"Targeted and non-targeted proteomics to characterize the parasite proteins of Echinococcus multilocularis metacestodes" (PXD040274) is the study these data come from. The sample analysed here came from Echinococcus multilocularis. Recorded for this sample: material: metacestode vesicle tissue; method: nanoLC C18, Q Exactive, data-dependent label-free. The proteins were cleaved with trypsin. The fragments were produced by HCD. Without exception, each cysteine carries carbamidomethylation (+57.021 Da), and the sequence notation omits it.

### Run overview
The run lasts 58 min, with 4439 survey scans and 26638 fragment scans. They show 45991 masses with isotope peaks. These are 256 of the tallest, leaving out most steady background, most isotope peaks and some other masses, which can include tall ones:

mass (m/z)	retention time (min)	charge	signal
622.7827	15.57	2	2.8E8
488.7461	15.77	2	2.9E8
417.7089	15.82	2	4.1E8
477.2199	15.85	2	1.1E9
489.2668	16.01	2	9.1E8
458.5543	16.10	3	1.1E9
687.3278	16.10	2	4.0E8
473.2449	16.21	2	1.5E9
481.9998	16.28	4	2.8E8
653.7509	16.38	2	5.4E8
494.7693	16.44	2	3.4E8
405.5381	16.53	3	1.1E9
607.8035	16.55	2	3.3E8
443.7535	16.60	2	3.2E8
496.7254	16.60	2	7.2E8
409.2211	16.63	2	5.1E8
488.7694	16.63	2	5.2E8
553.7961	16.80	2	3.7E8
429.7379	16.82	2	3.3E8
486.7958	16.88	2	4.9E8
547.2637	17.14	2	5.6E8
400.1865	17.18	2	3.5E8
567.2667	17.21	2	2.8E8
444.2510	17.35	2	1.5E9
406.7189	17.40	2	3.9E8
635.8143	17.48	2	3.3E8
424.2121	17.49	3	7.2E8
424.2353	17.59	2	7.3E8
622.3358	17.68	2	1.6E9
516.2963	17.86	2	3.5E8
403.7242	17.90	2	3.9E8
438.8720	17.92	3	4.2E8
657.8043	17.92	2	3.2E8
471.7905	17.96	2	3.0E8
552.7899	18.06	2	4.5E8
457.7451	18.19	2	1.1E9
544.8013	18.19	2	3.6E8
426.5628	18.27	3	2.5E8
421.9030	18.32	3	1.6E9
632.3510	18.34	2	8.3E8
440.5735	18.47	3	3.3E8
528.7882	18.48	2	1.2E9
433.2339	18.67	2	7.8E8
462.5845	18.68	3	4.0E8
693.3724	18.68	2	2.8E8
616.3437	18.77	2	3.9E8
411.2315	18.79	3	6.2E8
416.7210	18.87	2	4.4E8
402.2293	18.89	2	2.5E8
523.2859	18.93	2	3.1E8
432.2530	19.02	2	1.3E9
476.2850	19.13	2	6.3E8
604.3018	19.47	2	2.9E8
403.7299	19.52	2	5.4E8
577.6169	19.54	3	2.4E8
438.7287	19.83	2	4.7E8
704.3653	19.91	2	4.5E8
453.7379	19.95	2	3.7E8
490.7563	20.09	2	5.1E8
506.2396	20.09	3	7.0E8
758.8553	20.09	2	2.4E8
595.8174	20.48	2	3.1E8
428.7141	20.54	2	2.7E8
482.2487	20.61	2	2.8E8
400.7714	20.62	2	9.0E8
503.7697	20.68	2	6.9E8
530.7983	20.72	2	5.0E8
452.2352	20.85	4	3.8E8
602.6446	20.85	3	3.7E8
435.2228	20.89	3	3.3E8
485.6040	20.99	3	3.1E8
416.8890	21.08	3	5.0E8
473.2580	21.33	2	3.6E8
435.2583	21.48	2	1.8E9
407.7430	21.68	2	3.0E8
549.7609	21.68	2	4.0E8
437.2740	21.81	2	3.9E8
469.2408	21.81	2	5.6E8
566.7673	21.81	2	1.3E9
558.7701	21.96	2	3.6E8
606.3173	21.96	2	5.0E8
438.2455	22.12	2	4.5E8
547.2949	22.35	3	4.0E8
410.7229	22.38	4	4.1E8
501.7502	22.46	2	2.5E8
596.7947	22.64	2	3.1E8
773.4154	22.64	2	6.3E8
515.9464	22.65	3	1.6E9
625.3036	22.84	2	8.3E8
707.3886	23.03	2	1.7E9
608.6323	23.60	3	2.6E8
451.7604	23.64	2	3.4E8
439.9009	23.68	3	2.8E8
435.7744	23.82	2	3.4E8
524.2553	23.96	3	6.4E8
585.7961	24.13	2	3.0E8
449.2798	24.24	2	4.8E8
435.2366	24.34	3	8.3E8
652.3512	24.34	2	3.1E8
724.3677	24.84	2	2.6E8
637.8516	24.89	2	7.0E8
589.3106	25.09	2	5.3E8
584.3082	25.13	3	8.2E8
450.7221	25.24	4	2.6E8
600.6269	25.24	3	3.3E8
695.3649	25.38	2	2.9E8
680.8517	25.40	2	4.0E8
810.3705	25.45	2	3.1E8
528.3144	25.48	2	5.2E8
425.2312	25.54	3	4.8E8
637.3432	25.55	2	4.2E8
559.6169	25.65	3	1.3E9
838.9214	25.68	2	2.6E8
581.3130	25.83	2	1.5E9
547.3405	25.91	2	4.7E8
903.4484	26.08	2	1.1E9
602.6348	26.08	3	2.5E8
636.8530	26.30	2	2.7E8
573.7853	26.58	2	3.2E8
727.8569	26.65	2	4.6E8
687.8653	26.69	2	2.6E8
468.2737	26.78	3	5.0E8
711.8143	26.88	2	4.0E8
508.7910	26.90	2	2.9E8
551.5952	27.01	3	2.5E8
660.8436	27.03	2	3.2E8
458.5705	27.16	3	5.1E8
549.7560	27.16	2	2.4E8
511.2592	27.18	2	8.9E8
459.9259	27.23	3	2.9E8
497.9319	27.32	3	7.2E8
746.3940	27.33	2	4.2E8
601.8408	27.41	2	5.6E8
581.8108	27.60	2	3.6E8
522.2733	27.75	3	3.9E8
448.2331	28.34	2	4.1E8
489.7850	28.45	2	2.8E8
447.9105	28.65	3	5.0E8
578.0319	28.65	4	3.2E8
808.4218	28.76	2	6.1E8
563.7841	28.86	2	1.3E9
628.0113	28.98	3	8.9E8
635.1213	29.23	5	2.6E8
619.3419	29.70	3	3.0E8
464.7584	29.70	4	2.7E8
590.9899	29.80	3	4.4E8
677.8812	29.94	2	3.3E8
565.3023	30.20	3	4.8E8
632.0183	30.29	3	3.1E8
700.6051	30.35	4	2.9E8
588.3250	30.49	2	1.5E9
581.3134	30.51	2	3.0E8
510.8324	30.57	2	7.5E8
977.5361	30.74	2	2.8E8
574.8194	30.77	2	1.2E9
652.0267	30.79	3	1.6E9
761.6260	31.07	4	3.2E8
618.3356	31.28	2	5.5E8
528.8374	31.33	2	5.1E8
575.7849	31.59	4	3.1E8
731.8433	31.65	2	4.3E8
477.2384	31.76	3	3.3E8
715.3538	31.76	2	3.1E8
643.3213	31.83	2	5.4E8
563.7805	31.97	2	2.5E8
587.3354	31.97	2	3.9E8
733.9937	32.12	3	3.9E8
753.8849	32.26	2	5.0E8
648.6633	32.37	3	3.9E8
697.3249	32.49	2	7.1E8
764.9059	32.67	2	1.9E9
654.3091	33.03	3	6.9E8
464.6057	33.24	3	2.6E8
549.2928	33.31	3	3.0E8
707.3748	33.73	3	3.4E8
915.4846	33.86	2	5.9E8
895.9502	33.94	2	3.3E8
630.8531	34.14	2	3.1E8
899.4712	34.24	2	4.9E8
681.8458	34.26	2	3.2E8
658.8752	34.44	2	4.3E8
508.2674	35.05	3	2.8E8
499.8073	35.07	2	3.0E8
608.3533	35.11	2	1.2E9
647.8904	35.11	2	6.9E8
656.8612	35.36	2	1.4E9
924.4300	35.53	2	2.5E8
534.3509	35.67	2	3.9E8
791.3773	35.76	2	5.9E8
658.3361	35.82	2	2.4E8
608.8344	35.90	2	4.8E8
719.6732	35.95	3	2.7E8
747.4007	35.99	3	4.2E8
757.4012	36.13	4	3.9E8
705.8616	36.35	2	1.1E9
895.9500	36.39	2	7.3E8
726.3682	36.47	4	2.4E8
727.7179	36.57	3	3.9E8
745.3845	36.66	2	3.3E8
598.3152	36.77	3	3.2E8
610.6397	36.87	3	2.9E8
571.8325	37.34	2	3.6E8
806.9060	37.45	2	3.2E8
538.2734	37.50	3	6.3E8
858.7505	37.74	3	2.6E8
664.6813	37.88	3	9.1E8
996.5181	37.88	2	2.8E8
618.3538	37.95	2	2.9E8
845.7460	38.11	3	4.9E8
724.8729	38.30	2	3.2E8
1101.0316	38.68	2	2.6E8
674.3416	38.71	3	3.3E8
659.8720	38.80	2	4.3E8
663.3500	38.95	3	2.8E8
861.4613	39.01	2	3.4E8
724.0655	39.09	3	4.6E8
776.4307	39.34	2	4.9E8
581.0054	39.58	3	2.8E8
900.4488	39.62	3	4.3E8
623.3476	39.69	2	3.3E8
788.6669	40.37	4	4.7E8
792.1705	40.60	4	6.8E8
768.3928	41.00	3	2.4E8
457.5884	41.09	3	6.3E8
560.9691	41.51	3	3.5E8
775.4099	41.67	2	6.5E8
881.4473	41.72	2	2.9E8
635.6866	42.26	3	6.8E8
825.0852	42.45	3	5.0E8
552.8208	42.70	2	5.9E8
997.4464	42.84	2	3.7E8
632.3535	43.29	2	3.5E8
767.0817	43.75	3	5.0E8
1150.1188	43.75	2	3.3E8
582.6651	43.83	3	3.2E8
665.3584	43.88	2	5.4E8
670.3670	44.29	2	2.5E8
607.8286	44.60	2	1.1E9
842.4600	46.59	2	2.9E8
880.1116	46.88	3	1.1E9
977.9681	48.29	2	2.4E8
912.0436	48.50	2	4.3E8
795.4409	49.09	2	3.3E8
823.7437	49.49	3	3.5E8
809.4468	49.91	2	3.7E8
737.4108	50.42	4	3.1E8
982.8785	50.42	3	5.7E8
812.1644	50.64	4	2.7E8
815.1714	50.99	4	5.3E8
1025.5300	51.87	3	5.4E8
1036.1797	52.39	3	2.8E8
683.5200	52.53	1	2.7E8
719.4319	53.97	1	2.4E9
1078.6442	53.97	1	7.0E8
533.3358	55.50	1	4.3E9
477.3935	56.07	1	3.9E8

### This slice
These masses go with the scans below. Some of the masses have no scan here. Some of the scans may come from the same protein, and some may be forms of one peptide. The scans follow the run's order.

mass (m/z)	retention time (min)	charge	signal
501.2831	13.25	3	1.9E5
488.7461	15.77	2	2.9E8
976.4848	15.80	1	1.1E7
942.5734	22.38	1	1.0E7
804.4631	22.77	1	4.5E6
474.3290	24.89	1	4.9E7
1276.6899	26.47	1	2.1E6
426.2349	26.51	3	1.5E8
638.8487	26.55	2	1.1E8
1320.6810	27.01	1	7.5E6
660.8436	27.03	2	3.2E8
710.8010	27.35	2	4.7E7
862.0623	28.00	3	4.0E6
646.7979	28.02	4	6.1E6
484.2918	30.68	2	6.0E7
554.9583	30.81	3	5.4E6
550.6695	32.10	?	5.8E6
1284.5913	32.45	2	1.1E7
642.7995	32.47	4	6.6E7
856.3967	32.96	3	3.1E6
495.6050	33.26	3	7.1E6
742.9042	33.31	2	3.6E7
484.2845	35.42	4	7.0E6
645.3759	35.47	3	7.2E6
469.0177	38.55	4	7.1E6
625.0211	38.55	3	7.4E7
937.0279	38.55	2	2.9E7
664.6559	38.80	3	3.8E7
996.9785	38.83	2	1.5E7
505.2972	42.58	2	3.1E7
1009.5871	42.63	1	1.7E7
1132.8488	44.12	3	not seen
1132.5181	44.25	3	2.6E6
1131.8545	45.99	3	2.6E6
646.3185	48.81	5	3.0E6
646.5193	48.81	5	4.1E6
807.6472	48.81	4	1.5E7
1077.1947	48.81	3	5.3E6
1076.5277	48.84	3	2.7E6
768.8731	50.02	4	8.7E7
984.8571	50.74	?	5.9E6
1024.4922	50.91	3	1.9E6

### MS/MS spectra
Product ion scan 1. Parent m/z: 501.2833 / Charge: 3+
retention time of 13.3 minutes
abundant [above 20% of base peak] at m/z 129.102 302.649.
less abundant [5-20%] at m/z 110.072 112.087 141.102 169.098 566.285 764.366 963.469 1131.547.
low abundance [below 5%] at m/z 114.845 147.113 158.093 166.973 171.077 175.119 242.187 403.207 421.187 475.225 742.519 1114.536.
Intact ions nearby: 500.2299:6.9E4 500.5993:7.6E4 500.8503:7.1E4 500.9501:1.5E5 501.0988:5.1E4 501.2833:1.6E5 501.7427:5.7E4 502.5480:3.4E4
Identified fragments: y1 +K 147.113 | y3 +CN 421.187 | y6++ +IRD 403.207 | y8 +SA 963.469 | y10++ +PA 566.285 | b2 +LK 242.187 | y1-H2O 129.102 | y10-NH3 1114.536 | immonium R-NH3 112.087
Sequences that fit: {"LKKPASAIRDCNK at M+1": "almost certain"}

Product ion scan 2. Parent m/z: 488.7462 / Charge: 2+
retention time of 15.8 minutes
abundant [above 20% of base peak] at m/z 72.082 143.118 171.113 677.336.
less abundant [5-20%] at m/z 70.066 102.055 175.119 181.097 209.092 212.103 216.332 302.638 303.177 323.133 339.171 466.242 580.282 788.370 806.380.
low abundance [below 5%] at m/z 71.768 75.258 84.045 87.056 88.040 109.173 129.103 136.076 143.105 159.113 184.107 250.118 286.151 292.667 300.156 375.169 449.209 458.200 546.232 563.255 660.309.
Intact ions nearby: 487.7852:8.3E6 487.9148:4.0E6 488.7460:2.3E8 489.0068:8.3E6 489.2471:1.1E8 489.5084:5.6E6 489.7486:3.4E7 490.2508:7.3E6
Identified fragments: y1 +R 175.119 | y2 +Q 303.177 | y3 +Y 466.242 | y4 +N 580.282 | y5 +P 677.336 | y5++ 339.171 | y6 +E 806.380 | b2 +AV 171.113 | b3 +E 300.156 | y2-NH3 286.151 | y3-NH3 449.209 | y4-NH3 563.255 | y5-NH3 660.309 | y6-H2O 788.370 | a2 143.118 | internal PN-CO 184.107 | internal PN 212.103 | internal PNY 375.169 | immonium P 70.066 | immonium V 72.082 | immonium E-H2O 84.045 | immonium N 87.056 | immonium E 102.055 | immonium Y 136.076
Sequences that fit: {"AVEPNYQR": "almost certain"}

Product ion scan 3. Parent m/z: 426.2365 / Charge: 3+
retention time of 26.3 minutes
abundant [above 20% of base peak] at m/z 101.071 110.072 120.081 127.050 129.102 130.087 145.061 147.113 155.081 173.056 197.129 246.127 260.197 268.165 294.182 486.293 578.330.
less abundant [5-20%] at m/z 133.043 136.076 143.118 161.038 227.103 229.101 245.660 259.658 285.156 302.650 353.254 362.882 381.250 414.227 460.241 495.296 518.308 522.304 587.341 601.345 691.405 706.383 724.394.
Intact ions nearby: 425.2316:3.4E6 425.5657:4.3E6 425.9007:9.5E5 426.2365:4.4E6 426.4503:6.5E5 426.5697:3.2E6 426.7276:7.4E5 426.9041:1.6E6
Identified fragments: y1 +K 147.113 | y2 +L 260.197 | y4 +PE 486.293 | y5 +T 587.341 | y6 +H 724.394 | b2 +GD 173.056 | y1-H2O 129.102 | y1-NH3 130.087 | y6-H2O 706.383 | y9-H2O++ 495.296 | a2 145.061 | internal PGL 268.165 | internal PGLL 381.250 | internal PGLLH 518.308 | immonium H 110.072
Sequences that fit: {"GDPGLLHTPELK": "almost certain"}

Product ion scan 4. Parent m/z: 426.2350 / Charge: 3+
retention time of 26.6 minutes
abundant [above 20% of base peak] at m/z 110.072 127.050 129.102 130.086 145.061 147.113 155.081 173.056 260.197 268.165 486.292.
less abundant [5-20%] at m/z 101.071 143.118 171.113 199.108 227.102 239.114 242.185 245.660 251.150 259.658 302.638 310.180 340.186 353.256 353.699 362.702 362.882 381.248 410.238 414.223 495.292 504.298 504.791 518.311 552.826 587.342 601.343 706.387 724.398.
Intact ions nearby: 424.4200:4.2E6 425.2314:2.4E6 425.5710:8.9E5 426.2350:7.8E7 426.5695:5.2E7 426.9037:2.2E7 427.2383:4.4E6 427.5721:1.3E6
The same precursor as scan 3 and at about the same time. The peaks in common include scan 3's b2, y1, y2, y4, y5 and y6.
Identified fragments: y1 +K 147.113 | y2 +L 260.197 | y4 +PE 486.292 | y5 +T 587.342 | y6 +H 724.398 | y6++ 362.702 | y9++ +GLL 504.298 | y10++ +P 552.826 | b2 +GD 173.056 | y1-H2O 129.102 | y1-NH3 130.086 | y2-H2O 242.185 | y6-H2O 706.387 | y6-H2O++ 353.699 | y7-H2O++ 410.238 | y9-H2O++ 495.292 | a2 145.061 | internal GL-CO 143.118 | internal PG 155.081 | internal GL 171.113 | internal TP 199.108 | internal PE 227.102 | internal HT 239.114 | internal LH 251.150 | internal PGL 268.165 | internal PEL 340.186 | internal PGLL 381.248 | internal PGLLH 518.311 | immonium H 110.072
Sequences that fit: {"GDPGLLHTPELK": "almost certain"}

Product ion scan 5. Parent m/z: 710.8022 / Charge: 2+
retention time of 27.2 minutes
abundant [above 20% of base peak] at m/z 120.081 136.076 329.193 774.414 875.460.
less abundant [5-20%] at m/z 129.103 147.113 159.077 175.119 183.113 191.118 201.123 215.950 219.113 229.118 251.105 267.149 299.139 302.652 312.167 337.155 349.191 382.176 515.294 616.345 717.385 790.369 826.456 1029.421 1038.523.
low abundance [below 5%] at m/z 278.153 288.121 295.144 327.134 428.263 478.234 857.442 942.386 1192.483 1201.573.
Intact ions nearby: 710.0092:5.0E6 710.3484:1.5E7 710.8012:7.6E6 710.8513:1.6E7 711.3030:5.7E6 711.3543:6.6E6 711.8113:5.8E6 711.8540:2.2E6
Identified fragments: y1 +K 147.113 | y2 +M 278.153 | y3 +A 349.191 | y4 +E 478.234 | y8 942.386 | y9 +S 1029.421 | y10 +Y 1192.483 | b2 +LD 229.118 | y1-H2O 129.103 | a2 201.123 | immonium Y 136.076
Sequences that fit: {"LDYSDDAYEAMK": "almost certain"}
Further peaks fit a co-eluting peptide: FAYYTGTTSVPGR (2+, m/z 710.35): y1 175.119 | b2 219.113 | y3 329.193 | b3 382.176 | y4 428.263 | y5 515.294 | y6 616.345 | y7 717.385 | y8 774.414 | y9 875.460 | y10 1038.523

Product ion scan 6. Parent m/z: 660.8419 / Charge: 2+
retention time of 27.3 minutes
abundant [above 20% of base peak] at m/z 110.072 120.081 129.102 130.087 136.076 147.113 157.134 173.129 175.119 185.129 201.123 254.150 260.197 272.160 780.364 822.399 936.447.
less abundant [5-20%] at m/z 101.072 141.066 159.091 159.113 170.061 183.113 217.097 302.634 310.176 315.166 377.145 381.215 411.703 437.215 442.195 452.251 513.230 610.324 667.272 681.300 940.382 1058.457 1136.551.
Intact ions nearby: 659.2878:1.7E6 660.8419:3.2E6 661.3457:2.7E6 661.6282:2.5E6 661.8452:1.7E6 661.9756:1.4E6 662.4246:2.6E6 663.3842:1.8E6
Identified fragments: y1 +K 147.113 | y2 +Y 310.176 | y3 +A 381.215 | y4 +A 452.251 | y6 +SA 610.324 | y8 +PD 822.399 | y8++ 411.703 | y9 +N 936.447 | y11 +SL 1136.551 | b2 +AI 185.129 | b3 +S 272.160 | y1-H2O 129.102 | y1-NH3 130.087 | b3-H2O 254.150 | a2 157.134 | internal IS-CO 173.129 | internal IS-H2O 183.113 | internal IS 201.123 | internal SLN 315.166 | internal PDSAA 442.195 | internal PDSAAA 513.230 | immonium Y 136.076
Sequences that fit: {"AISLNPDSAAAYK": "almost certain"}

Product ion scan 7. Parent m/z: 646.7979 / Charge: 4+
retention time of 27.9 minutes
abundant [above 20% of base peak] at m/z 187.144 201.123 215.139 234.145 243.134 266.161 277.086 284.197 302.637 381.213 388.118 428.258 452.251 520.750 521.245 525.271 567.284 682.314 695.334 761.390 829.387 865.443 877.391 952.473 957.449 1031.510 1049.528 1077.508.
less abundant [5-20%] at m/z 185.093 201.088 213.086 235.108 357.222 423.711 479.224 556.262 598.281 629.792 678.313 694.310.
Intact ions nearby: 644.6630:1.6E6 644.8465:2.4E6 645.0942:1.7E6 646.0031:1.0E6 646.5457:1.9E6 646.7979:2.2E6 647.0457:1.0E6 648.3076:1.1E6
Identified fragments: y2 +SK 234.145 | y3 +F 381.213 | y4 +A 452.251 | y6 +QD 695.334 | y8 +GL 865.443 | y9 +S 952.473 | y10 +P 1049.528 | y10++ 525.271 | b2 +HK 266.161 | b5 +TEA 567.284 | b6 +D 682.314 | b7 +F 829.387 | b8 +Q 957.449 | b8++ 479.224 | b11++ +TAE 629.792 | b12++ +E 694.310 | y6-NH3 678.313 | y10-H2O 1031.510 | b9-H2O++ 520.750 | b10-H2O++ 556.262 | internal PS 185.093 | internal EA 201.088 | internal FS 235.108 | internal EM[Oxidation] 277.086 | internal PSGLQD 598.281
Sequences that fit: {"HKTEADFQTAEEM[Oxidation]PSGLQDAFSK at M+1": "almost certain"}

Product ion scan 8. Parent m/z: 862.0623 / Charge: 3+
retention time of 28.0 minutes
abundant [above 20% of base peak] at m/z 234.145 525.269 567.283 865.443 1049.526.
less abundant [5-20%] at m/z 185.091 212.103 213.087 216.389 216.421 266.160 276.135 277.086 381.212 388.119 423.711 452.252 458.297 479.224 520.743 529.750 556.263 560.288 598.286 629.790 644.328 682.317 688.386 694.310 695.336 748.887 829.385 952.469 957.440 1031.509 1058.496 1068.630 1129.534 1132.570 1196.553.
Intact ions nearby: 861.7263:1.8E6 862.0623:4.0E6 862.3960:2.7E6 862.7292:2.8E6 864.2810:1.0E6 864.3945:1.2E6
Identified fragments: y2 +SK 234.145 | y3 +F 381.212 | y4 +A 452.252 | y6 +QD 695.336 | y8 +GL 865.443 | y9 +S 952.469 | y10 +P 1049.526 | y10++ 525.269 | y11 +M[Oxidation] 1196.553 | b2 +HK 266.160 | b5 +TEA 567.283 | b6 +D 682.317 | b7 +F 829.385 | b8 +Q 957.440 | b8++ 479.224 | b9 +T 1058.496 | b9++ 529.750 | b10 +A 1129.534 | b11++ +E 629.790 | b12++ +E 694.310 | y10-H2O 1031.509 | y11-CH4SO 1132.570 | b9-H2O++ 520.743 | b10-H2O++ 556.263 | internal PS 185.091 | internal FQ 276.135 | internal EM[Oxidation] 277.086 | internal PSGLQD 598.286
Sequences that fit: {"HKTEADFQTAEEM[Oxidation]PSGLQDAFSK at M+1": "almost certain"}

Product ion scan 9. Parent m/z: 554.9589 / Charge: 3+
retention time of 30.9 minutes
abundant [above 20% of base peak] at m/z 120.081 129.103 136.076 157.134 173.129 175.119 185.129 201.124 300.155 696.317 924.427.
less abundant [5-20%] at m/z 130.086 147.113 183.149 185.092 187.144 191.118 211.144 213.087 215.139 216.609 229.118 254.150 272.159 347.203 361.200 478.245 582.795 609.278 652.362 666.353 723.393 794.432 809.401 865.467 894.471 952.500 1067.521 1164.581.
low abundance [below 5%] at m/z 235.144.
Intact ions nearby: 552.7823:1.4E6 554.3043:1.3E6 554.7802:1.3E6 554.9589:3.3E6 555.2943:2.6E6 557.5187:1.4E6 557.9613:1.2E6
Relative to scan 6, the neutral mass is about 342.19 Da heavier. Shared peaks include that scan's b2 and b3. Moved by the same mass: that scan's y2 to 652.362 (y4 here), y3 to 723.393 (y5 here), y4 to 794.432 (y6 here), y6 to 952.500 (y8 here), y8 to 1164.581 (y10 here).
Identified fragments: y1 +R 175.119 | y2 +W 361.200 | y4 +YK 652.362 | y5 +A 723.393 | y6 +A 794.432 | y7 +A 865.467 | y8 +S 952.500 | y9 +D 1067.521 | y10 +P 1164.581 | y10++ 582.795 | b2 +AI 185.129 | b3 +S 272.159 | b3-H2O 254.150 | a2 157.134 | internal IS-CO 173.129 | internal PD-CO 185.092 | internal IS 201.124 | internal PD 213.087 | immonium Y 136.076
Sequences that fit: {"AISLNPDSAAAYKWR": "almost certain"}
Further peaks fit a co-eluting peptide: ALDISMTAMR (2+, m/z 554.78): b3 300.155 | y4 478.245 | y6 696.317 | y7 809.401 | y8 924.427

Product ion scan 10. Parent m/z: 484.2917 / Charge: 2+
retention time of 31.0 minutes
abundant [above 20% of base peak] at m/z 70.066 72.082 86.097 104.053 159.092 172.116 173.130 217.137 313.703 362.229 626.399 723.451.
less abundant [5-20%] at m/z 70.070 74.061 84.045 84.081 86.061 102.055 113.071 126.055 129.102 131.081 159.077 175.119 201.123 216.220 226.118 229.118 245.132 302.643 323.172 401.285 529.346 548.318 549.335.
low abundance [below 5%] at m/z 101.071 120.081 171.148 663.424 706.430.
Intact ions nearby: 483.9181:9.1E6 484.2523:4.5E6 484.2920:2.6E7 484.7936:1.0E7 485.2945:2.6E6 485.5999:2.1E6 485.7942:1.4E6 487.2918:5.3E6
Identified fragments: y1 +R 175.119 | y3 +LL 401.285 | y4 +Q 529.346 | y5 +P 626.399 | y5++ 313.703 | y6 +P 723.451 | y6++ 362.229 | b2 +ML 245.132 | y6-NH3 706.430 | a2 217.137 | internal PQ 226.118 | internal PPQ 323.172 | immonium P 70.066 | immonium Q-NH3 84.045 | immonium L/I 86.097 | immonium Q 101.071 | immonium M 104.053
Sequences that fit: {"MLPPQLLR": "almost certain"}

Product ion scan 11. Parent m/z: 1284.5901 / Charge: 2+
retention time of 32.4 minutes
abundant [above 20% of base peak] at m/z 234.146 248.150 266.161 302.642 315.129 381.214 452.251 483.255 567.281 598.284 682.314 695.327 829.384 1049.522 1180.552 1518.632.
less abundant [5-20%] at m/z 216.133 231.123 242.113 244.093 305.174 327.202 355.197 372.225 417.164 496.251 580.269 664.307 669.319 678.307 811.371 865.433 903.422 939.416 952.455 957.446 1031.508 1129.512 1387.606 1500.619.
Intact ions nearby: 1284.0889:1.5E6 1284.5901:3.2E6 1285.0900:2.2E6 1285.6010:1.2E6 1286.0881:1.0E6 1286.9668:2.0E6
Identified fragments: y2 +SK 234.146 | y3 +F 381.214 | y4 +A 452.251 | y6 +QD 695.327 | y8 +GL 865.433 | y9 +S 952.455 | y10 +P 1049.522 | y11 +M 1180.552 | b2 +HK 266.161 | b4 +TE 496.251 | b5 +A 567.281 | b6 +D 682.314 | b7 +F 829.384 | b8 +Q 957.446 | b10 +TA 1129.512 | b12 +EE 1387.606 | b13 +M 1518.632 | y2-H2O 216.133 | y6-NH3 678.307 | y10-H2O 1031.508 | b2-H2O 248.150 | b6-H2O 664.307 | b7-H2O 811.371 | b8-H2O 939.416 | b13-H2O 1500.619 | internal PSG 242.113 | internal QD 244.093 | internal QDA 315.129 | internal PSGL 355.197 | internal PSGLQ 483.255 | internal PSGLQD 598.284
Sequences that fit: {"HKTEADFQTAEEMPSGLQDAFSK at M+1": "almost certain"}

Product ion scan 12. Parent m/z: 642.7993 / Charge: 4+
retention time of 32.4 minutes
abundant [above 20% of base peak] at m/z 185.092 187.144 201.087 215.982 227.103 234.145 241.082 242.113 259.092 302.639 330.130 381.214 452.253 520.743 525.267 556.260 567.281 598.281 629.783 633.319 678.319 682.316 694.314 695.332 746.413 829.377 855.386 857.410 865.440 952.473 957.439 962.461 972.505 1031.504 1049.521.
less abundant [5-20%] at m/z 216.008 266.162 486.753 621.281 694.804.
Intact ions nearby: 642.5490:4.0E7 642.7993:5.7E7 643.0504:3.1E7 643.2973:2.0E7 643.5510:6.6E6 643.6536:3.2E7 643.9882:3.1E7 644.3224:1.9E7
Identified fragments: y2 +SK 234.145 | y3 +F 381.214 | y4 +A 452.253 | y6 +QD 695.332 | y8 +GL 865.440 | y9 +S 952.473 | y10 +P 1049.521 | y10++ 525.267 | b2 +HK 266.162 | b5 +TEA 567.281 | b6 +D 682.316 | b7 +F 829.377 | b8 +Q 957.439 | b11++ +TAE 629.783 | b12++ +E 694.314 | y6-NH3 678.319 | y10-H2O 1031.504 | b9-H2O++ 520.743 | b10-H2O++ 556.260 | b11-NH3++ 621.281 | internal PS 185.092 | internal EA 201.087 | internal EE-H2O 241.082 | internal PSG 242.113 | internal EE 259.092 | internal AEE 330.130 | internal PSGLQD 598.281
Sequences that fit: {"HKTEADFQTAEEMPSGLQDAFSK at M+1": "almost certain"}

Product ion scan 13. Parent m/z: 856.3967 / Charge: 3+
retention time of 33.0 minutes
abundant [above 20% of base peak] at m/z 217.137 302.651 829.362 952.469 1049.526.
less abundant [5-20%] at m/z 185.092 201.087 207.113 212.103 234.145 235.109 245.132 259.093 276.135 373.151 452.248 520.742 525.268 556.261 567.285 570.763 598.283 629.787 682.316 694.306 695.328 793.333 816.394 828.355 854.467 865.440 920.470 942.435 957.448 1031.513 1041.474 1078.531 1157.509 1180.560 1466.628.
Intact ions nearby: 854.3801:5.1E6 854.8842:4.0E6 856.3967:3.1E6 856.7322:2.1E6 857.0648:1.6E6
Identified fragments: y2 +SK 234.145 | y4 +AF 452.248 | y6 +QD 695.328 | y8 +GL 865.440 | y9 +S 952.469 | y10 +P 1049.526 | y10++ 525.268 | y11 +M 1180.560 | b5 567.285 | b6 +D 682.316 | b8 +FQ 957.448 | b11++ +TAE 629.787 | b12++ +E 694.306 | y10-H2O 1031.513 | b9-NH3 1041.474 | b9-H2O++ 520.742 | b10-H2O++ 556.261 | internal PS 185.092 | internal EA 201.087 | internal FS-CO 207.113 | internal FS 235.109 | internal EE 259.093 | internal FQ 276.135 | internal MPSG 373.151 | internal PSGLQD 598.283
Sequences that fit: {"HKTEADFQTAEEMPSGLQDAFSK": "almost certain"}

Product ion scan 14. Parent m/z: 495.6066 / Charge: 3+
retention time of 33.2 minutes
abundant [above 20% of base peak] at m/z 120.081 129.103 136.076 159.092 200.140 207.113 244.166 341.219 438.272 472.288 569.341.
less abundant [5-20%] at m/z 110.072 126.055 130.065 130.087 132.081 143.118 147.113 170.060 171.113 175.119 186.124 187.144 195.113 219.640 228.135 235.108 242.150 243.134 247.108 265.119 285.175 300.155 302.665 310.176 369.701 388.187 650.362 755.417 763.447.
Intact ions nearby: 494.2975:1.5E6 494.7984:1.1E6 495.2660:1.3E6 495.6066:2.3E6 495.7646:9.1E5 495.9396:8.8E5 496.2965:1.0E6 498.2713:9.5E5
Identified fragments: y1 +K 147.113 | y2 +P 244.166 | y3 +P 341.219 | y3++ 171.113 | y4 +P 438.272 | y4++ 219.640 | y1-H2O 129.103 | y1-NH3 130.087 | b3-H2O 388.187 | a2 265.119 | internal GLG 228.135 | internal LGA 242.150 | internal LEG 300.155 | immonium Y 136.076
Sequences that fit: {"EYLEGLGATIPPPK": "highly likely"}

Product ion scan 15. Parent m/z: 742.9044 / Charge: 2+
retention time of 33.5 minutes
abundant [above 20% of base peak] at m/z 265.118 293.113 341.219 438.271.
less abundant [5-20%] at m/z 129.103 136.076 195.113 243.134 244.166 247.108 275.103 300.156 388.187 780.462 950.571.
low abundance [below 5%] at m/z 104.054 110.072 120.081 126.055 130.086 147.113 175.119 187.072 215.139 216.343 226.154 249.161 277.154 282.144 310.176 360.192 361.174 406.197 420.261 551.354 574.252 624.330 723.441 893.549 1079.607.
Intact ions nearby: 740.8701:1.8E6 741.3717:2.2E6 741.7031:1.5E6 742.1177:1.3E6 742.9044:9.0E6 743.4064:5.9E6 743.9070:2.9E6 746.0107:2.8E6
Same neutral mass as scan 14, at another charge and at about the same time. The peaks in common include scan 14's y1, y2, y3 and y4.
Identified fragments: y1 +K 147.113 | y2 +P 244.166 | y3 +P 341.219 | y4 +P 438.271 | y5 +I 551.354 | y7 +AT 723.441 | y8 +G 780.462 | y9 +L 893.549 | y10 +G 950.571 | y11 +E 1079.607 | b2 +EY 293.113 | b3 +L 406.197 | y1-H2O 129.103 | y1-NH3 130.086 | y2-H2O 226.154 | y4-H2O 420.261 | b2-H2O 275.103 | b3-H2O 388.187 | b5-H2O 574.252 | a2 265.118 | internal EG 187.072 | internal PP 195.113 | internal TI 215.139 | internal LE 243.134 | internal YL-CO 249.161 | internal YL 277.154 | internal LEG-H2O 282.144 | internal LEG 300.156 | immonium Y 136.076
Sequences that fit: {"EYLEGLGATIPPPK": "almost certain"}

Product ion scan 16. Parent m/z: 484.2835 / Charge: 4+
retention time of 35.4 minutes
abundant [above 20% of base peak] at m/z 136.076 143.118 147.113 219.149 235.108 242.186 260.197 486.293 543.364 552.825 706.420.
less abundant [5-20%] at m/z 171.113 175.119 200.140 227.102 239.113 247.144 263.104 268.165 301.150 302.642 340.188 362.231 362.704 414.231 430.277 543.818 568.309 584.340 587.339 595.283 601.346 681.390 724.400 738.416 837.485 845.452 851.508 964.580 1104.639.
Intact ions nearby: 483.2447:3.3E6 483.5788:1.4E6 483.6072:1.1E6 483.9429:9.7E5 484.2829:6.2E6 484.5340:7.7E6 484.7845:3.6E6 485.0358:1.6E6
Relative to scan 3, this peptide measures about 657.42 Da heavier. The peaks in common include scan 3's y1, y2, y4, y5 and y6.
Identified fragments: y1 +K 147.113 | y2 +L 260.197 | y4 +PE 486.293 | y5 +T 587.339 | y6 +H 724.400 | y6++ 362.704 | y7 +L 837.485 | y10 +PGL 1104.639 | y10++ 552.825 | b2 +FV 247.144 | y2-H2O 242.186 | y10-H2O++ 543.818 | a2 219.149 | internal GI-CO 143.118 | internal GI 171.113 | internal PE 227.102 | internal HT 239.113 | internal PGL 268.165 | internal KGD 301.150 | internal PEL 340.188
Sequences that fit: {"FVGILKGDPGLLHTPELK": "highly likely"}

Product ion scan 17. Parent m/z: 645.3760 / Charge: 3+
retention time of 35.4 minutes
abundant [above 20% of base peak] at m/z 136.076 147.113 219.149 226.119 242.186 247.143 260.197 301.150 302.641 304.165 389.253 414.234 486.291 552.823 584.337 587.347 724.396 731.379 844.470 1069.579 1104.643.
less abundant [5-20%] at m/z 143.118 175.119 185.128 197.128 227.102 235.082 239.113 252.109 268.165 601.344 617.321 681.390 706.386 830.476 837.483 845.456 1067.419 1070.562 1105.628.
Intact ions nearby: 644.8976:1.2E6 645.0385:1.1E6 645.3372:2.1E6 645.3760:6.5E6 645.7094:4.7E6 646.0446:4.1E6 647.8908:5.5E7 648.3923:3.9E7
Same neutral mass as scan 16, at another charge and at about the same time. Recurring here: that scan's y1, y2, y4, y5, y6, y7, y10 and y10++.
Identified fragments: y1 +K 147.113 | y2 +L 260.197 | y4 +PE 486.291 | y5 +T 587.347 | y6 +H 724.396 | y7 +L 837.483 | y10 +PGL 1104.643 | y10++ 552.823 | b2 +FV 247.143 | b3 +G 304.165 | b8 830.476 | y2-H2O 242.186 | y6-H2O 706.386 | a2 219.149 | internal PE 227.102 | internal HT 239.113 | internal PGL 268.165 | internal KGD 301.150 | internal LKGD 414.234
Sequences that fit: {"FVGILKGDPGLLHTPELK": "almost certain"}

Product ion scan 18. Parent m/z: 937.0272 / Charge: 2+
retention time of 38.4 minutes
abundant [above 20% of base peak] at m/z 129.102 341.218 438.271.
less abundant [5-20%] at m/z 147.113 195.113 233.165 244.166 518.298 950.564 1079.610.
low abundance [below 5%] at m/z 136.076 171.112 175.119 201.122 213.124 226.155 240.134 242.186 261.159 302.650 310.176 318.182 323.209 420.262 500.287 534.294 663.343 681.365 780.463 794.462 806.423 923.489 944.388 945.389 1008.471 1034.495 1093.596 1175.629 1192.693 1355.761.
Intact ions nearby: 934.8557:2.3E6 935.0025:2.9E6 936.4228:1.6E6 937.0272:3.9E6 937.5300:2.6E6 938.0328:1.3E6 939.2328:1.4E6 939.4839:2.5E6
Against scan 14, this peptide measures about 388.24 Da heavier. Shared peaks include scan 14's y1, y2, y3 and y4.
Identified fragments: y1 +K 147.113 | y2 +P 244.166 | y3 +P 341.218 | y4 +P 438.271 | y8 780.463 | y10 +GL 950.564 | y11 +E 1079.610 | y12 +L 1192.693 | y13 +Y 1355.761 | b2 +FL 261.159 | b4 +KE 518.298 | b5 +Y 681.365 | b7 +LE 923.489 | b9 +GL 1093.596 | y1-H2O 129.102 | y2-H2O 226.155 | y3-H2O 323.209 | y4-H2O 420.262 | b4-H2O 500.287 | a2 233.165 | internal GL 171.112 | internal PP 195.113 | internal LK 242.186 | internal LKEY 534.294 | immonium Y 136.076
Sequences that fit: {"FLKEYLEGLGATIPPPK": "almost certain"}

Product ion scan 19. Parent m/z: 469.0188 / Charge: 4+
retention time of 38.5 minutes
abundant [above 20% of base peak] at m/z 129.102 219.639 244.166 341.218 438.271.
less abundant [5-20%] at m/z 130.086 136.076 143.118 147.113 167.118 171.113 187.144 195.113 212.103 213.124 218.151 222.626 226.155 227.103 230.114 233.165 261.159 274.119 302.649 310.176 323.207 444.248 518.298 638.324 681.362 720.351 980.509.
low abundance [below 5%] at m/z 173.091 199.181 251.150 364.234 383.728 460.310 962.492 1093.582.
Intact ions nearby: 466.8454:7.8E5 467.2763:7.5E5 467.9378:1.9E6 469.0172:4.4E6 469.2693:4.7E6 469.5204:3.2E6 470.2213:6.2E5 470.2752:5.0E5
The same neutral mass as scan 18, in a different charge state and at about the same time. The peaks in common include scan 18's b2, b4, b5, y1, y2, y3 and y4.
Identified fragments: y1 +K 147.113 | y2 +P 244.166 | y3 +P 341.218 | y3++ 171.113 | y4 +P 438.271 | y4++ 219.639 | b2 +FL 261.159 | b4 +KE 518.298 | b5 +Y 681.362 | b8 +LEG 980.509 | y1-H2O 129.102 | y1-NH3 130.086 | y2-H2O 226.155 | y3-H2O 323.207 | b8-H2O 962.492 | a2 233.165 | internal PP-CO 167.118 | internal AT 173.091 | internal PP 195.113 | internal GAT-H2O 212.103 | internal GAT 230.114 | immonium Y 136.076
Sequences that fit: {"FLKEYLEGLGATIPPPK": "almost certain"}

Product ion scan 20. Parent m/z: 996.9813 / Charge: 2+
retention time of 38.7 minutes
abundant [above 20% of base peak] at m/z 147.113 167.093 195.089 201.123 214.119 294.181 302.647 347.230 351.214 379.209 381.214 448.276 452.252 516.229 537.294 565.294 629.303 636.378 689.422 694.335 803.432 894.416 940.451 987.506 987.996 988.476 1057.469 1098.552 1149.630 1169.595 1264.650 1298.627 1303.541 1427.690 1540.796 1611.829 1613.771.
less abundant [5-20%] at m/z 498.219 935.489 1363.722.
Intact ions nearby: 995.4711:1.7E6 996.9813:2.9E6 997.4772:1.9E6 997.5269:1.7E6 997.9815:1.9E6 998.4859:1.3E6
Identified fragments: y1 +K 147.113 | y3 +SL 347.230 | y4 +T 448.276 | y6 +LQ 689.422 | y8 +MD 935.489 | y9 +Y 1098.552 | y10 +A 1169.595 | y11 +E 1298.627 | y12 +E 1427.690 | y13 +W 1613.771 | b4 379.209 | b5 +W 565.294 | b6 +E 694.335 | b8 +EA 894.416 | b9 +Y 1057.469 | b11 +MD 1303.541 | a4 351.214 | a5 537.294
Sequences that fit: {"ALGHWEEAYMDLQTSLK at M+1": "almost certain"}

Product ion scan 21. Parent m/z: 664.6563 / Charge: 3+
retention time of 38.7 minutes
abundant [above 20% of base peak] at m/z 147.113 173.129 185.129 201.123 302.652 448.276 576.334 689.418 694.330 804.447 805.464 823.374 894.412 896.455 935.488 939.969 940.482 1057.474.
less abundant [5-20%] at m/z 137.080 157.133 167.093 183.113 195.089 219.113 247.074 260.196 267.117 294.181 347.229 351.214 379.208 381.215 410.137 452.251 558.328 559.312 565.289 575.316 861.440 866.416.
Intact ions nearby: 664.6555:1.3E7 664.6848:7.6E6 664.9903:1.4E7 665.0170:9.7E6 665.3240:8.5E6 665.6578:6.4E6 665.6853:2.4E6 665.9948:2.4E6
Identified fragments: y1 +K 147.113 | y2 +L 260.196 | y3 +S 347.229 | y4 +T 448.276 | y5 +Q 576.334 | y6 +L 689.418 | y7 +D 804.447 | y8 +M 935.488 | b2 +AL 185.129 | b4 +GH 379.208 | b5 +W 565.289 | b6 +E 694.330 | b7 +E 823.374 | b8 +A 894.412 | b9 +Y 1057.474 | y5-H2O 558.328 | y5-NH3 559.312 | a2 157.133 | a4 351.214 | a8 866.416 | internal GH-CO 167.093 | internal SL-CO 173.129 | internal SL-H2O 183.113 | internal GH 195.089 | internal SL 201.123 | internal MD 247.074 | internal YMD 410.137
Sequences that fit: {"ALGHWEEAYMDLQTSLK": "almost certain"}

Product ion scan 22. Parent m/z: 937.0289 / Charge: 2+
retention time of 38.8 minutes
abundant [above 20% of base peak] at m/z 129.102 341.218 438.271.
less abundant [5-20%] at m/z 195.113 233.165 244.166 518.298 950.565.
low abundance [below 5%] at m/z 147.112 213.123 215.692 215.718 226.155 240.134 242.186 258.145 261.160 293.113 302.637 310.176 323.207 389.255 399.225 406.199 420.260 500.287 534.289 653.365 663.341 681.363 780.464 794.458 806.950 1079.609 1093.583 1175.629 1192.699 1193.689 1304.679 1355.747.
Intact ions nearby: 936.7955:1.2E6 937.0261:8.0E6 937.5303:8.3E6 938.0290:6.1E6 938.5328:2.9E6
The same neutral mass as scan 19, at another charge and at about the same time. The peaks in common include scan 19's b2, b4, b5, y1, y2, y3 and y4.
Identified fragments: y1 +K 147.112 | y2 +P 244.166 | y3 +P 341.218 | y4 +P 438.271 | y8 780.464 | y10 +GL 950.565 | y11 +E 1079.609 | y12 +L 1192.699 | y13 +Y 1355.747 | y15++ +KE 806.950 | b2 +FL 261.160 | b3 +K 389.255 | b4 +E 518.298 | b5 +Y 681.363 | b9 1093.583 | y1-H2O 129.102 | y2-H2O 226.155 | y3-H2O 323.207 | y4-H2O 420.260 | b4-H2O 500.287 | b12-H2O 1304.679 | a2 233.165 | a5 653.365 | internal PP 195.113 | internal KE-H2O 240.134 | internal LK 242.186 | internal KE 258.145 | internal EY 293.113 | internal EYL 406.199 | internal LKEY 534.289
Sequences that fit: {"FLKEYLEGLGATIPPPK": "almost certain"}

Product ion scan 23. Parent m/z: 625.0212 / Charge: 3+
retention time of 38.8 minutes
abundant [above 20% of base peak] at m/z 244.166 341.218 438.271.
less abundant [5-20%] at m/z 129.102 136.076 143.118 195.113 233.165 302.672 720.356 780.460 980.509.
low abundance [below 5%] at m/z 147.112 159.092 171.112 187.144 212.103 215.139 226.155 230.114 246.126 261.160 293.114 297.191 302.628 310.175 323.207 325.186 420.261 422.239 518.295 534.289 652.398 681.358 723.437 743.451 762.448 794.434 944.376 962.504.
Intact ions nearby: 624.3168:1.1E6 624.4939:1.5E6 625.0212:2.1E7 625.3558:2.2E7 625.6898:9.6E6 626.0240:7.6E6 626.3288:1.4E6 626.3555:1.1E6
Same neutral mass as scan 22, at another charge and at about the same time. The peaks in common include that scan's b2, b4, b5, y1, y2, y3, y4 and y8.
Identified fragments: y1 +K 147.112 | y2 +P 244.166 | y3 +P 341.218 | y3++ 171.112 | y4 +P 438.271 | y6 +TI 652.398 | y7 +A 723.437 | y8 +G 780.460 | b2 +FL 261.160 | b4 +KE 518.295 | b5 +Y 681.358 | b6 +L 794.434 | b8 +EG 980.509 | y1-H2O 129.102 | y2-H2O 226.155 | y3-H2O 323.207 | y4-H2O 420.261 | y8-H2O 762.448 | b8-H2O 962.504 | a2 233.165 | internal TI-CO 187.144 | internal PP 195.113 | internal GAT-H2O 212.103 | internal TI 215.139 | internal GAT 230.114 | internal EY 293.114 | internal LKEY 534.289 | immonium Y 136.076
Sequences that fit: {"FLKEYLEGLGATIPPPK": "almost certain"}

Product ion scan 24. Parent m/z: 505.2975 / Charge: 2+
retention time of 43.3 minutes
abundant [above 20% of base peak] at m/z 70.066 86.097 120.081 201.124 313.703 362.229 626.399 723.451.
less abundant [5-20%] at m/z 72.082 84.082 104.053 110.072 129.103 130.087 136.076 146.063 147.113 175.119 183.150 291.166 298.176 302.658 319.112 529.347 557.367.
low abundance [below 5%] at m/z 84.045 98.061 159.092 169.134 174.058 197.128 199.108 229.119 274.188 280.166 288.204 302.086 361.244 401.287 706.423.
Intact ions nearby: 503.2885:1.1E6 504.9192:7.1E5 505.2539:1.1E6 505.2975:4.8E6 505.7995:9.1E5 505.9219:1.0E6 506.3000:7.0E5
Relative to scan 10, the neutral mass is about 42.01 Da heavier. The peaks in common include that scan's y1, y3, y4, y5, y5++, y6 and y6++.
Identified fragments: y1 +R 175.119 | y2 +L 288.204 | y3 +L 401.287 | y4 +Q 529.347 | y5 +P 626.399 | y5++ 313.703 | y6 +P 723.451 | y6++ 362.229 | b1 +[Acetyl]-M 174.058 | y6-NH3 706.423 | a1 146.063 | immonium P 70.066 | immonium Q-NH3 84.045 | immonium L/I 86.097 | immonium M 104.053
Sequences that fit: {"[Acetyl]-MLPPQLLR": "almost certain"}

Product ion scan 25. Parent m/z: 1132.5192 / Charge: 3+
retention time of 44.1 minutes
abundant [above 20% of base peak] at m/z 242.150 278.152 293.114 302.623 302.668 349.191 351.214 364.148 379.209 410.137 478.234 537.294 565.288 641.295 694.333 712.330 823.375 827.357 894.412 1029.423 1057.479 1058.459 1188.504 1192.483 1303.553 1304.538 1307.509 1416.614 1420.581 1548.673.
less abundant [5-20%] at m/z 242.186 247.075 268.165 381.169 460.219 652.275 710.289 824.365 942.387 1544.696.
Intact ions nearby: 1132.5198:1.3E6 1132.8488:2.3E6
Identified fragments: y2 +MK 278.152 | y3 +A 349.191 | y4 +E 478.234 | y5 +Y 641.295 | y6 +A 712.330 | y7 +D 827.357 | y8 +D 942.387 | y9 +S 1029.423 | y10 +Y 1192.483 | y11 +D 1307.509 | y12 +L 1420.581 | y13 +K 1548.673 | b3 +ALG 242.150 | b4 +H 379.209 | b5 +W 565.288 | b6 +E 694.333 | b7 +E 823.375 | b8 +A 894.412 | b9 +Y 1057.479 | b10 +M 1188.504 | b11 +D 1303.553 | b11++ 652.275 | b12 +L 1416.614 | b13 +Q 1544.696 | y4-H2O 460.219 | a4 351.214 | a5 537.294 | internal LK 242.186 | internal MD 247.075 | internal YE 293.114 | internal EAY 364.148 | internal GHW 381.169 | internal YMD 410.137
Sequences that fit: {"ALGHWEEAYMDLQTSLKLDYSDDAYEAMK at M+2": "almost certain"}

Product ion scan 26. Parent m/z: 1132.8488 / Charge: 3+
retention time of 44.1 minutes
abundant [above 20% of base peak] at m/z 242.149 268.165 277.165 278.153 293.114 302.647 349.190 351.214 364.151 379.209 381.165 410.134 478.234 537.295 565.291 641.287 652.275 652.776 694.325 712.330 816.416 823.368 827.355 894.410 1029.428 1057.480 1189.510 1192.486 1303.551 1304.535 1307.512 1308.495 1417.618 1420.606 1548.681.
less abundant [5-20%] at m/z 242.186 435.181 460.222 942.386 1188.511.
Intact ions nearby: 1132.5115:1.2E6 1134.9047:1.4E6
Identified fragments: y2 +MK 278.153 | y3 +A 349.190 | y4 +E 478.234 | y5 +Y 641.287 | y6 +A 712.330 | y7 +D 827.355 | y8 +D 942.386 | y9 +S 1029.428 | y10 +Y 1192.486 | y11 +D 1307.512 | y12 +L 1420.606 | y13 +K 1548.681 | b3 +ALG 242.149 | b4 +H 379.209 | b5 +W 565.291 | b6 +E 694.325 | b7 +E 823.368 | b8 +A 894.410 | b9 +Y 1057.480 | b10 +M 1188.511 | b11 +D 1303.551 | b11++ 652.275 | y4-H2O 460.222 | a4 351.214 | a5 537.295 | internal LK 242.186 | internal YE 293.114 | internal EAY 364.151 | internal GHW 381.165 | b11++ isotope 652.776 | b10 isotope 1189.510
Sequences that fit: {"ALGHWEEAYMDLQTSLKLDYSDDAYEAMK at M+3": "highly likely", "ALGHWEEAYMDLQ[Deamidated]TSLKLDYSDDAYEAMK at M+2": "less likely"}
The 1 Da shift has two readings: isotope or deamidation.

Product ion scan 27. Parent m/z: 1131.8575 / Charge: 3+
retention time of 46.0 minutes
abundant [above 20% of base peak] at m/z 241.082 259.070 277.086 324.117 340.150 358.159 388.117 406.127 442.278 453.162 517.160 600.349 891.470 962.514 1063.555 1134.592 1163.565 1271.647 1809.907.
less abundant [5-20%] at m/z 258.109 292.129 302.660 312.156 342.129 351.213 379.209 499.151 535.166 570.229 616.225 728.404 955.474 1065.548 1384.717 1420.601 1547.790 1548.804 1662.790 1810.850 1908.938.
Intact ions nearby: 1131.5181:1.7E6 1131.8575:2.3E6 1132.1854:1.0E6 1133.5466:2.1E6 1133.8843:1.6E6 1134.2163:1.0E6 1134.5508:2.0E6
Identified fragments: y12 1420.601 | b4 379.209 | a4 351.213
Sequences that fit: {"ALGHWEEAYMDLQTSLKLDYSDDAYEAMK": "about even"}

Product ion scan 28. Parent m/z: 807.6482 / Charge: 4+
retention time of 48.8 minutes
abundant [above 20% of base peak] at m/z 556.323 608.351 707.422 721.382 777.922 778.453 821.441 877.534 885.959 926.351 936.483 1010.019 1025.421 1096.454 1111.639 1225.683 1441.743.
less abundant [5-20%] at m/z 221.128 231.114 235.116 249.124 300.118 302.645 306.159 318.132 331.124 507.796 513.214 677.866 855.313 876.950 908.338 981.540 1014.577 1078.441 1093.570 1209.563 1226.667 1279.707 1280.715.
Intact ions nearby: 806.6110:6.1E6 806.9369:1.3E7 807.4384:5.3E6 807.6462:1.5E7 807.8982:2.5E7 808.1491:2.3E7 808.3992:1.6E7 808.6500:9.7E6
Identified fragments: y5 608.351 | y6 +V 707.422 | y7 +A 778.453 | y8 +V 877.534 | y9 +H 1014.577 | y9++ 507.796 | y10 +P 1111.639 | y10++ 556.323 | y11 +N 1225.683 | y12++ +E 677.866 | y13 +S 1441.743 | y13++ 721.382 | y14++ +I 777.922 | y15++ +S 821.441 | y16++ +E 885.959 | y17++ +T 936.483 | y18++ +F 1010.019 | b8 855.313 | b9 +A 926.351 | b10 +V 1025.421 | b11 +A 1096.454 | y16-H2O++ 876.950 | y20-NH3++ 1093.570 | b9-H2O 908.338 | b11-H2O 1078.441 | internal FT-CO 221.128 | internal FT-H2O 231.114 | internal FT 249.124 | internal TES-H2O 300.118 | internal TES 318.132 | internal SEN 331.124
Sequences that fit: {"FSDGDFEGAVALFTESISENPHVAVSFAKR": "almost certain"}

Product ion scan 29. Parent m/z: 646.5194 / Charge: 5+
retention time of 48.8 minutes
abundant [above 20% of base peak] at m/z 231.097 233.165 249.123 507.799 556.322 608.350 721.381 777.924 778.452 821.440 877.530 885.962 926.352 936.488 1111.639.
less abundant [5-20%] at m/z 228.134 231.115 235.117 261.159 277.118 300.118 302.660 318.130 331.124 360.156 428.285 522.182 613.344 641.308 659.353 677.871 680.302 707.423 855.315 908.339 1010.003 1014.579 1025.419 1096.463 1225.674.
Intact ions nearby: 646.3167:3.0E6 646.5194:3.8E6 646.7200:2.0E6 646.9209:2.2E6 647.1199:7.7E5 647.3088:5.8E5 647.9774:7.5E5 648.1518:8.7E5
Identified fragments: y4++ 261.159 | y5 +S 608.350 | y6 +V 707.423 | y7 +A 778.452 | y8 +V 877.530 | y9 +H 1014.579 | y9++ 507.799 | y10 +P 1111.639 | y10++ 556.322 | y11 +N 1225.674 | y11++ 613.344 | y12++ +E 677.871 | y13++ +S 721.381 | y14++ +I 777.924 | y15++ +S 821.440 | y16++ +E 885.962 | y17++ +T 936.488 | y18++ +F 1010.003 | b5 522.182 | b8 +FEG 855.315 | b9 +A 926.352 | b10 +V 1025.419 | b11 +A 1096.463 | b9-H2O 908.339 | internal GAV 228.134 | internal TE 231.097 | internal PH 235.117 | internal FT 249.123 | internal FE 277.118 | internal TES-H2O 300.118 | internal TES 318.130 | internal SEN 331.124
Sequences that fit: {"FSDGDFEGAVALFTESISENPHVAVSFAKR at M+1": "almost certain"}

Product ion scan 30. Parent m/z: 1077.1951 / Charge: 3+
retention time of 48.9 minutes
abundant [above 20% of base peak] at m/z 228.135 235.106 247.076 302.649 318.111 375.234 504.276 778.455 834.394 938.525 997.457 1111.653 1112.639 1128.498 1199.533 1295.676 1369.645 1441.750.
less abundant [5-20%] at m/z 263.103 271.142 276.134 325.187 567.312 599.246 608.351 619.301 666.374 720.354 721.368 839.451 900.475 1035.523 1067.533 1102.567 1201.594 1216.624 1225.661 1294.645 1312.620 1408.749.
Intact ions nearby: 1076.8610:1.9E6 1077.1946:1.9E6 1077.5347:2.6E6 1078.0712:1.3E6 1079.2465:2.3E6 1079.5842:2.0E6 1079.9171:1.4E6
Identified fragments: y5 608.351 | y7 +AV 778.455 | y10 +PHV 1111.653 | y11 +N 1225.661 | y13 +SE 1441.750 | y13++ 721.368 | b2 +FS 235.106
Sequences that fit: {"FSDGDFEGAVALFTESISENPHVAVSFAKR at M+2": "about even"}

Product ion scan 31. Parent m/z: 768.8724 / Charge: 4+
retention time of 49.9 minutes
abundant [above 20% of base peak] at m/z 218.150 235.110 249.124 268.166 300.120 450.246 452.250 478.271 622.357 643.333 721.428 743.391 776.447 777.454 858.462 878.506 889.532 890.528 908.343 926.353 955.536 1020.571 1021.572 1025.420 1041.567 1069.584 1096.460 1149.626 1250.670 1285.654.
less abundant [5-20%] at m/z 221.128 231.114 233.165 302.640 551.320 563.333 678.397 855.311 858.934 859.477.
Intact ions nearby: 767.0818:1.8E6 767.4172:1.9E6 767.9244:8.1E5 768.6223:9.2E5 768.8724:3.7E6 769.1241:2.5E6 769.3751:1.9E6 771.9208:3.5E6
Identified fragments: y2 +AK 218.150 | y4 +SF 452.250 | y5 +V 551.320 | y6 +A 622.357 | y7 +V 721.428 | y9 +PH 955.536 | y9++ 478.271 | y10 +N 1069.584 | y12 +SE 1285.654 | y12++ 643.333 | y14++ +SI 743.391 | b2 +FS 235.110 | b8 855.311 | b9 +A 926.353 | b10 +V 1025.420 | b11 +A 1096.460 | b9-H2O 908.343 | internal FT-CO 221.128 | internal FT-H2O 231.114 | internal FT 249.124
Sequences that fit: {"FSDGDFEGAVALFTESISENPHVAVSFAK at M+1": "almost certain"}

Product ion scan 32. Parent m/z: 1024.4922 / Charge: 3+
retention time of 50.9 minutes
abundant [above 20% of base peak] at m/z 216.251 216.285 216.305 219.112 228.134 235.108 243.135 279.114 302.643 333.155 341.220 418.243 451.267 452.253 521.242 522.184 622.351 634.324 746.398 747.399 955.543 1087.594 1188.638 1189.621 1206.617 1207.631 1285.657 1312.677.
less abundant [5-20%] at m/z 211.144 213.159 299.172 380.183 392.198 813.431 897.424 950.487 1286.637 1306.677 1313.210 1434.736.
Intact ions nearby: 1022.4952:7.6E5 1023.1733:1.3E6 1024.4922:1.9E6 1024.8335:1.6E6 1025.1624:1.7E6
Compared with scan 28, the neutral mass is about 156.11 Da lighter. Moved by the same mass: scan 28's y5 to 452.253 (y4 here), y7 to 622.351 (y6 here), y10 to 955.543 (y9 here), y13 to 1285.657 (y12 here).
Identified fragments: y4 452.253 | y6 +AV 622.351 | y9 +PHV 955.543 | y12 +SEN 1285.657 | b2 +FS 235.108 | b5 +DGD 522.184 | y12-H2O++ 634.324 | internal GAV 228.134 | internal GAVA 299.172
Sequences that fit: {"FSDGDFEGAVALFTESISENPHVAVSFAK": "about even"}

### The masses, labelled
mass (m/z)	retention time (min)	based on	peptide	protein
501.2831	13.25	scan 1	LKKPASAIRDCNK at M+1	Mitochondrial import receptor subunit tom34 (A0A068Y8X6)
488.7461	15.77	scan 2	AVEPNYQR	Mitochondrial import receptor subunit tom34 (A0A068Y8X6)
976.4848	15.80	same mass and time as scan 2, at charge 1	AVEPNYQR	Mitochondrial import receptor subunit tom34 (A0A068Y8X6)
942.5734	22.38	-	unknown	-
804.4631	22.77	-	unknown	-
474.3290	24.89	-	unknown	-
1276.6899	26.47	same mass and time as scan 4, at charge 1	GDPGLLHTPELK	Mitochondrial import receptor subunit tom34 (A0A068Y8X6)
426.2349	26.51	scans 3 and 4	GDPGLLHTPELK	Mitochondrial import receptor subunit tom34 (A0A068Y8X6)
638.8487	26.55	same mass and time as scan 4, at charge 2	GDPGLLHTPELK	Mitochondrial import receptor subunit tom34 (A0A068Y8X6)
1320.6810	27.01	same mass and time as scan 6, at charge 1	AISLNPDSAAAYK	Mitochondrial import receptor subunit tom34 (A0A068Y8X6)
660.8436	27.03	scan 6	AISLNPDSAAAYK	Mitochondrial import receptor subunit tom34 (A0A068Y8X6)
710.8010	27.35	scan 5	LDYSDDAYEAMK	Mitochondrial import receptor subunit tom34 (A0A068Y8X6)
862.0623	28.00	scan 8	HKTEADFQTAEEM[Oxidation]PSGLQDAFSK at M+1	Mitochondrial import receptor subunit tom34 (A0A068Y8X6)
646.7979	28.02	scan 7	HKTEADFQTAEEM[Oxidation]PSGLQDAFSK at M+1	Mitochondrial import receptor subunit tom34 (A0A068Y8X6)
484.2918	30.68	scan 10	MLPPQLLR	Mitochondrial import receptor subunit tom34 (A0A068Y8X6)
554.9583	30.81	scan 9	AISLNPDSAAAYKWR	Mitochondrial import receptor subunit tom34 (A0A068Y8X6)
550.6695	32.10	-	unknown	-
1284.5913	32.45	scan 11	HKTEADFQTAEEMPSGLQDAFSK at M+1	Mitochondrial import receptor subunit tom34 (A0A068Y8X6)
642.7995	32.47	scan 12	HKTEADFQTAEEMPSGLQDAFSK at M+1	Mitochondrial import receptor subunit tom34 (A0A068Y8X6)
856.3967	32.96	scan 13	HKTEADFQTAEEMPSGLQDAFSK	Mitochondrial import receptor subunit tom34 (A0A068Y8X6)
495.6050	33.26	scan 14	EYLEGLGATIPPPK	Mitochondrial import receptor subunit tom34 (A0A068Y8X6)
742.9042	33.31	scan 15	EYLEGLGATIPPPK	Mitochondrial import receptor subunit tom34 (A0A068Y8X6)
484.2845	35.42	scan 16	FVGILKGDPGLLHTPELK	Mitochondrial import receptor subunit tom34 (A0A068Y8X6)
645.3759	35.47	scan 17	FVGILKGDPGLLHTPELK	Mitochondrial import receptor subunit tom34 (A0A068Y8X6)
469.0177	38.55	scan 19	FLKEYLEGLGATIPPPK	Mitochondrial import receptor subunit tom34 (A0A068Y8X6)
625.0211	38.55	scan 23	FLKEYLEGLGATIPPPK	Mitochondrial import receptor subunit tom34 (A0A068Y8X6)
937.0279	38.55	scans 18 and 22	FLKEYLEGLGATIPPPK	Mitochondrial import receptor subunit tom34 (A0A068Y8X6)
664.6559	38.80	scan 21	ALGHWEEAYMDLQTSLK	Mitochondrial import receptor subunit tom34 (A0A068Y8X6)
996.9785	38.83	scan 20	ALGHWEEAYMDLQTSLK at M+1	Mitochondrial import receptor subunit tom34 (A0A068Y8X6)
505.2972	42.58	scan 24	[Acetyl]-MLPPQLLR	Mitochondrial import receptor subunit tom34 (A0A068Y8X6)
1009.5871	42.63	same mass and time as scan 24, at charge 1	[Acetyl]-MLPPQLLR	Mitochondrial import receptor subunit tom34 (A0A068Y8X6)
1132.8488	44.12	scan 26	ALGHWEEAYMDLQTSLKLDYSDDAYEAMK at M+3	Mitochondrial import receptor subunit tom34 (A0A068Y8X6)
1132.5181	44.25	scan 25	ALGHWEEAYMDLQTSLKLDYSDDAYEAMK at M+2	Mitochondrial import receptor subunit tom34 (A0A068Y8X6)
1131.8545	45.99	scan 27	ALGHWEEAYMDLQTSLKLDYSDDAYEAMK (uncertain)	Mitochondrial import receptor subunit tom34 (A0A068Y8X6), if the peptide is right
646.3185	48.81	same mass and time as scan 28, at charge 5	FSDGDFEGAVALFTESISENPHVAVSFAKR	Mitochondrial import receptor subunit tom34 (A0A068Y8X6)
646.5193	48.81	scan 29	FSDGDFEGAVALFTESISENPHVAVSFAKR at M+1	Mitochondrial import receptor subunit tom34 (A0A068Y8X6)
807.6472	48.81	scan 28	FSDGDFEGAVALFTESISENPHVAVSFAKR	Mitochondrial import receptor subunit tom34 (A0A068Y8X6)
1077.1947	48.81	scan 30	FSDGDFEGAVALFTESISENPHVAVSFAKR at M+2 (uncertain)	Mitochondrial import receptor subunit tom34 (A0A068Y8X6), if the peptide is right
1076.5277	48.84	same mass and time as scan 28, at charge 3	FSDGDFEGAVALFTESISENPHVAVSFAKR	Mitochondrial import receptor subunit tom34 (A0A068Y8X6)
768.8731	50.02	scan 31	FSDGDFEGAVALFTESISENPHVAVSFAK at M+1	Mitochondrial import receptor subunit tom34 (A0A068Y8X6)
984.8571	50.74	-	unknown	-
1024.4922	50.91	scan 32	FSDGDFEGAVALFTESISENPHVAVSFAK (uncertain)	Mitochondrial import receptor subunit tom34 (A0A068Y8X6), if the peptide is right

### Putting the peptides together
- Scans 1, 2, 3, 4, 5, 6, 7, 8, 9, 10, 11, 12, 13, 14, 15, 16, 17, 18, 19, 20, 21, 22, 23, 24, 25, 26, 28, 29 and 31: 15 peptides of Mitochondrial import receptor subunit tom34 (EmuJ_000887500, A0A068Y8X6). These scans cover residues 1-8, 13-47, 121-150, 157-184, 190-226 and 263-285 of its 398 residues. Scans 27, 30 and 32 may belong here too.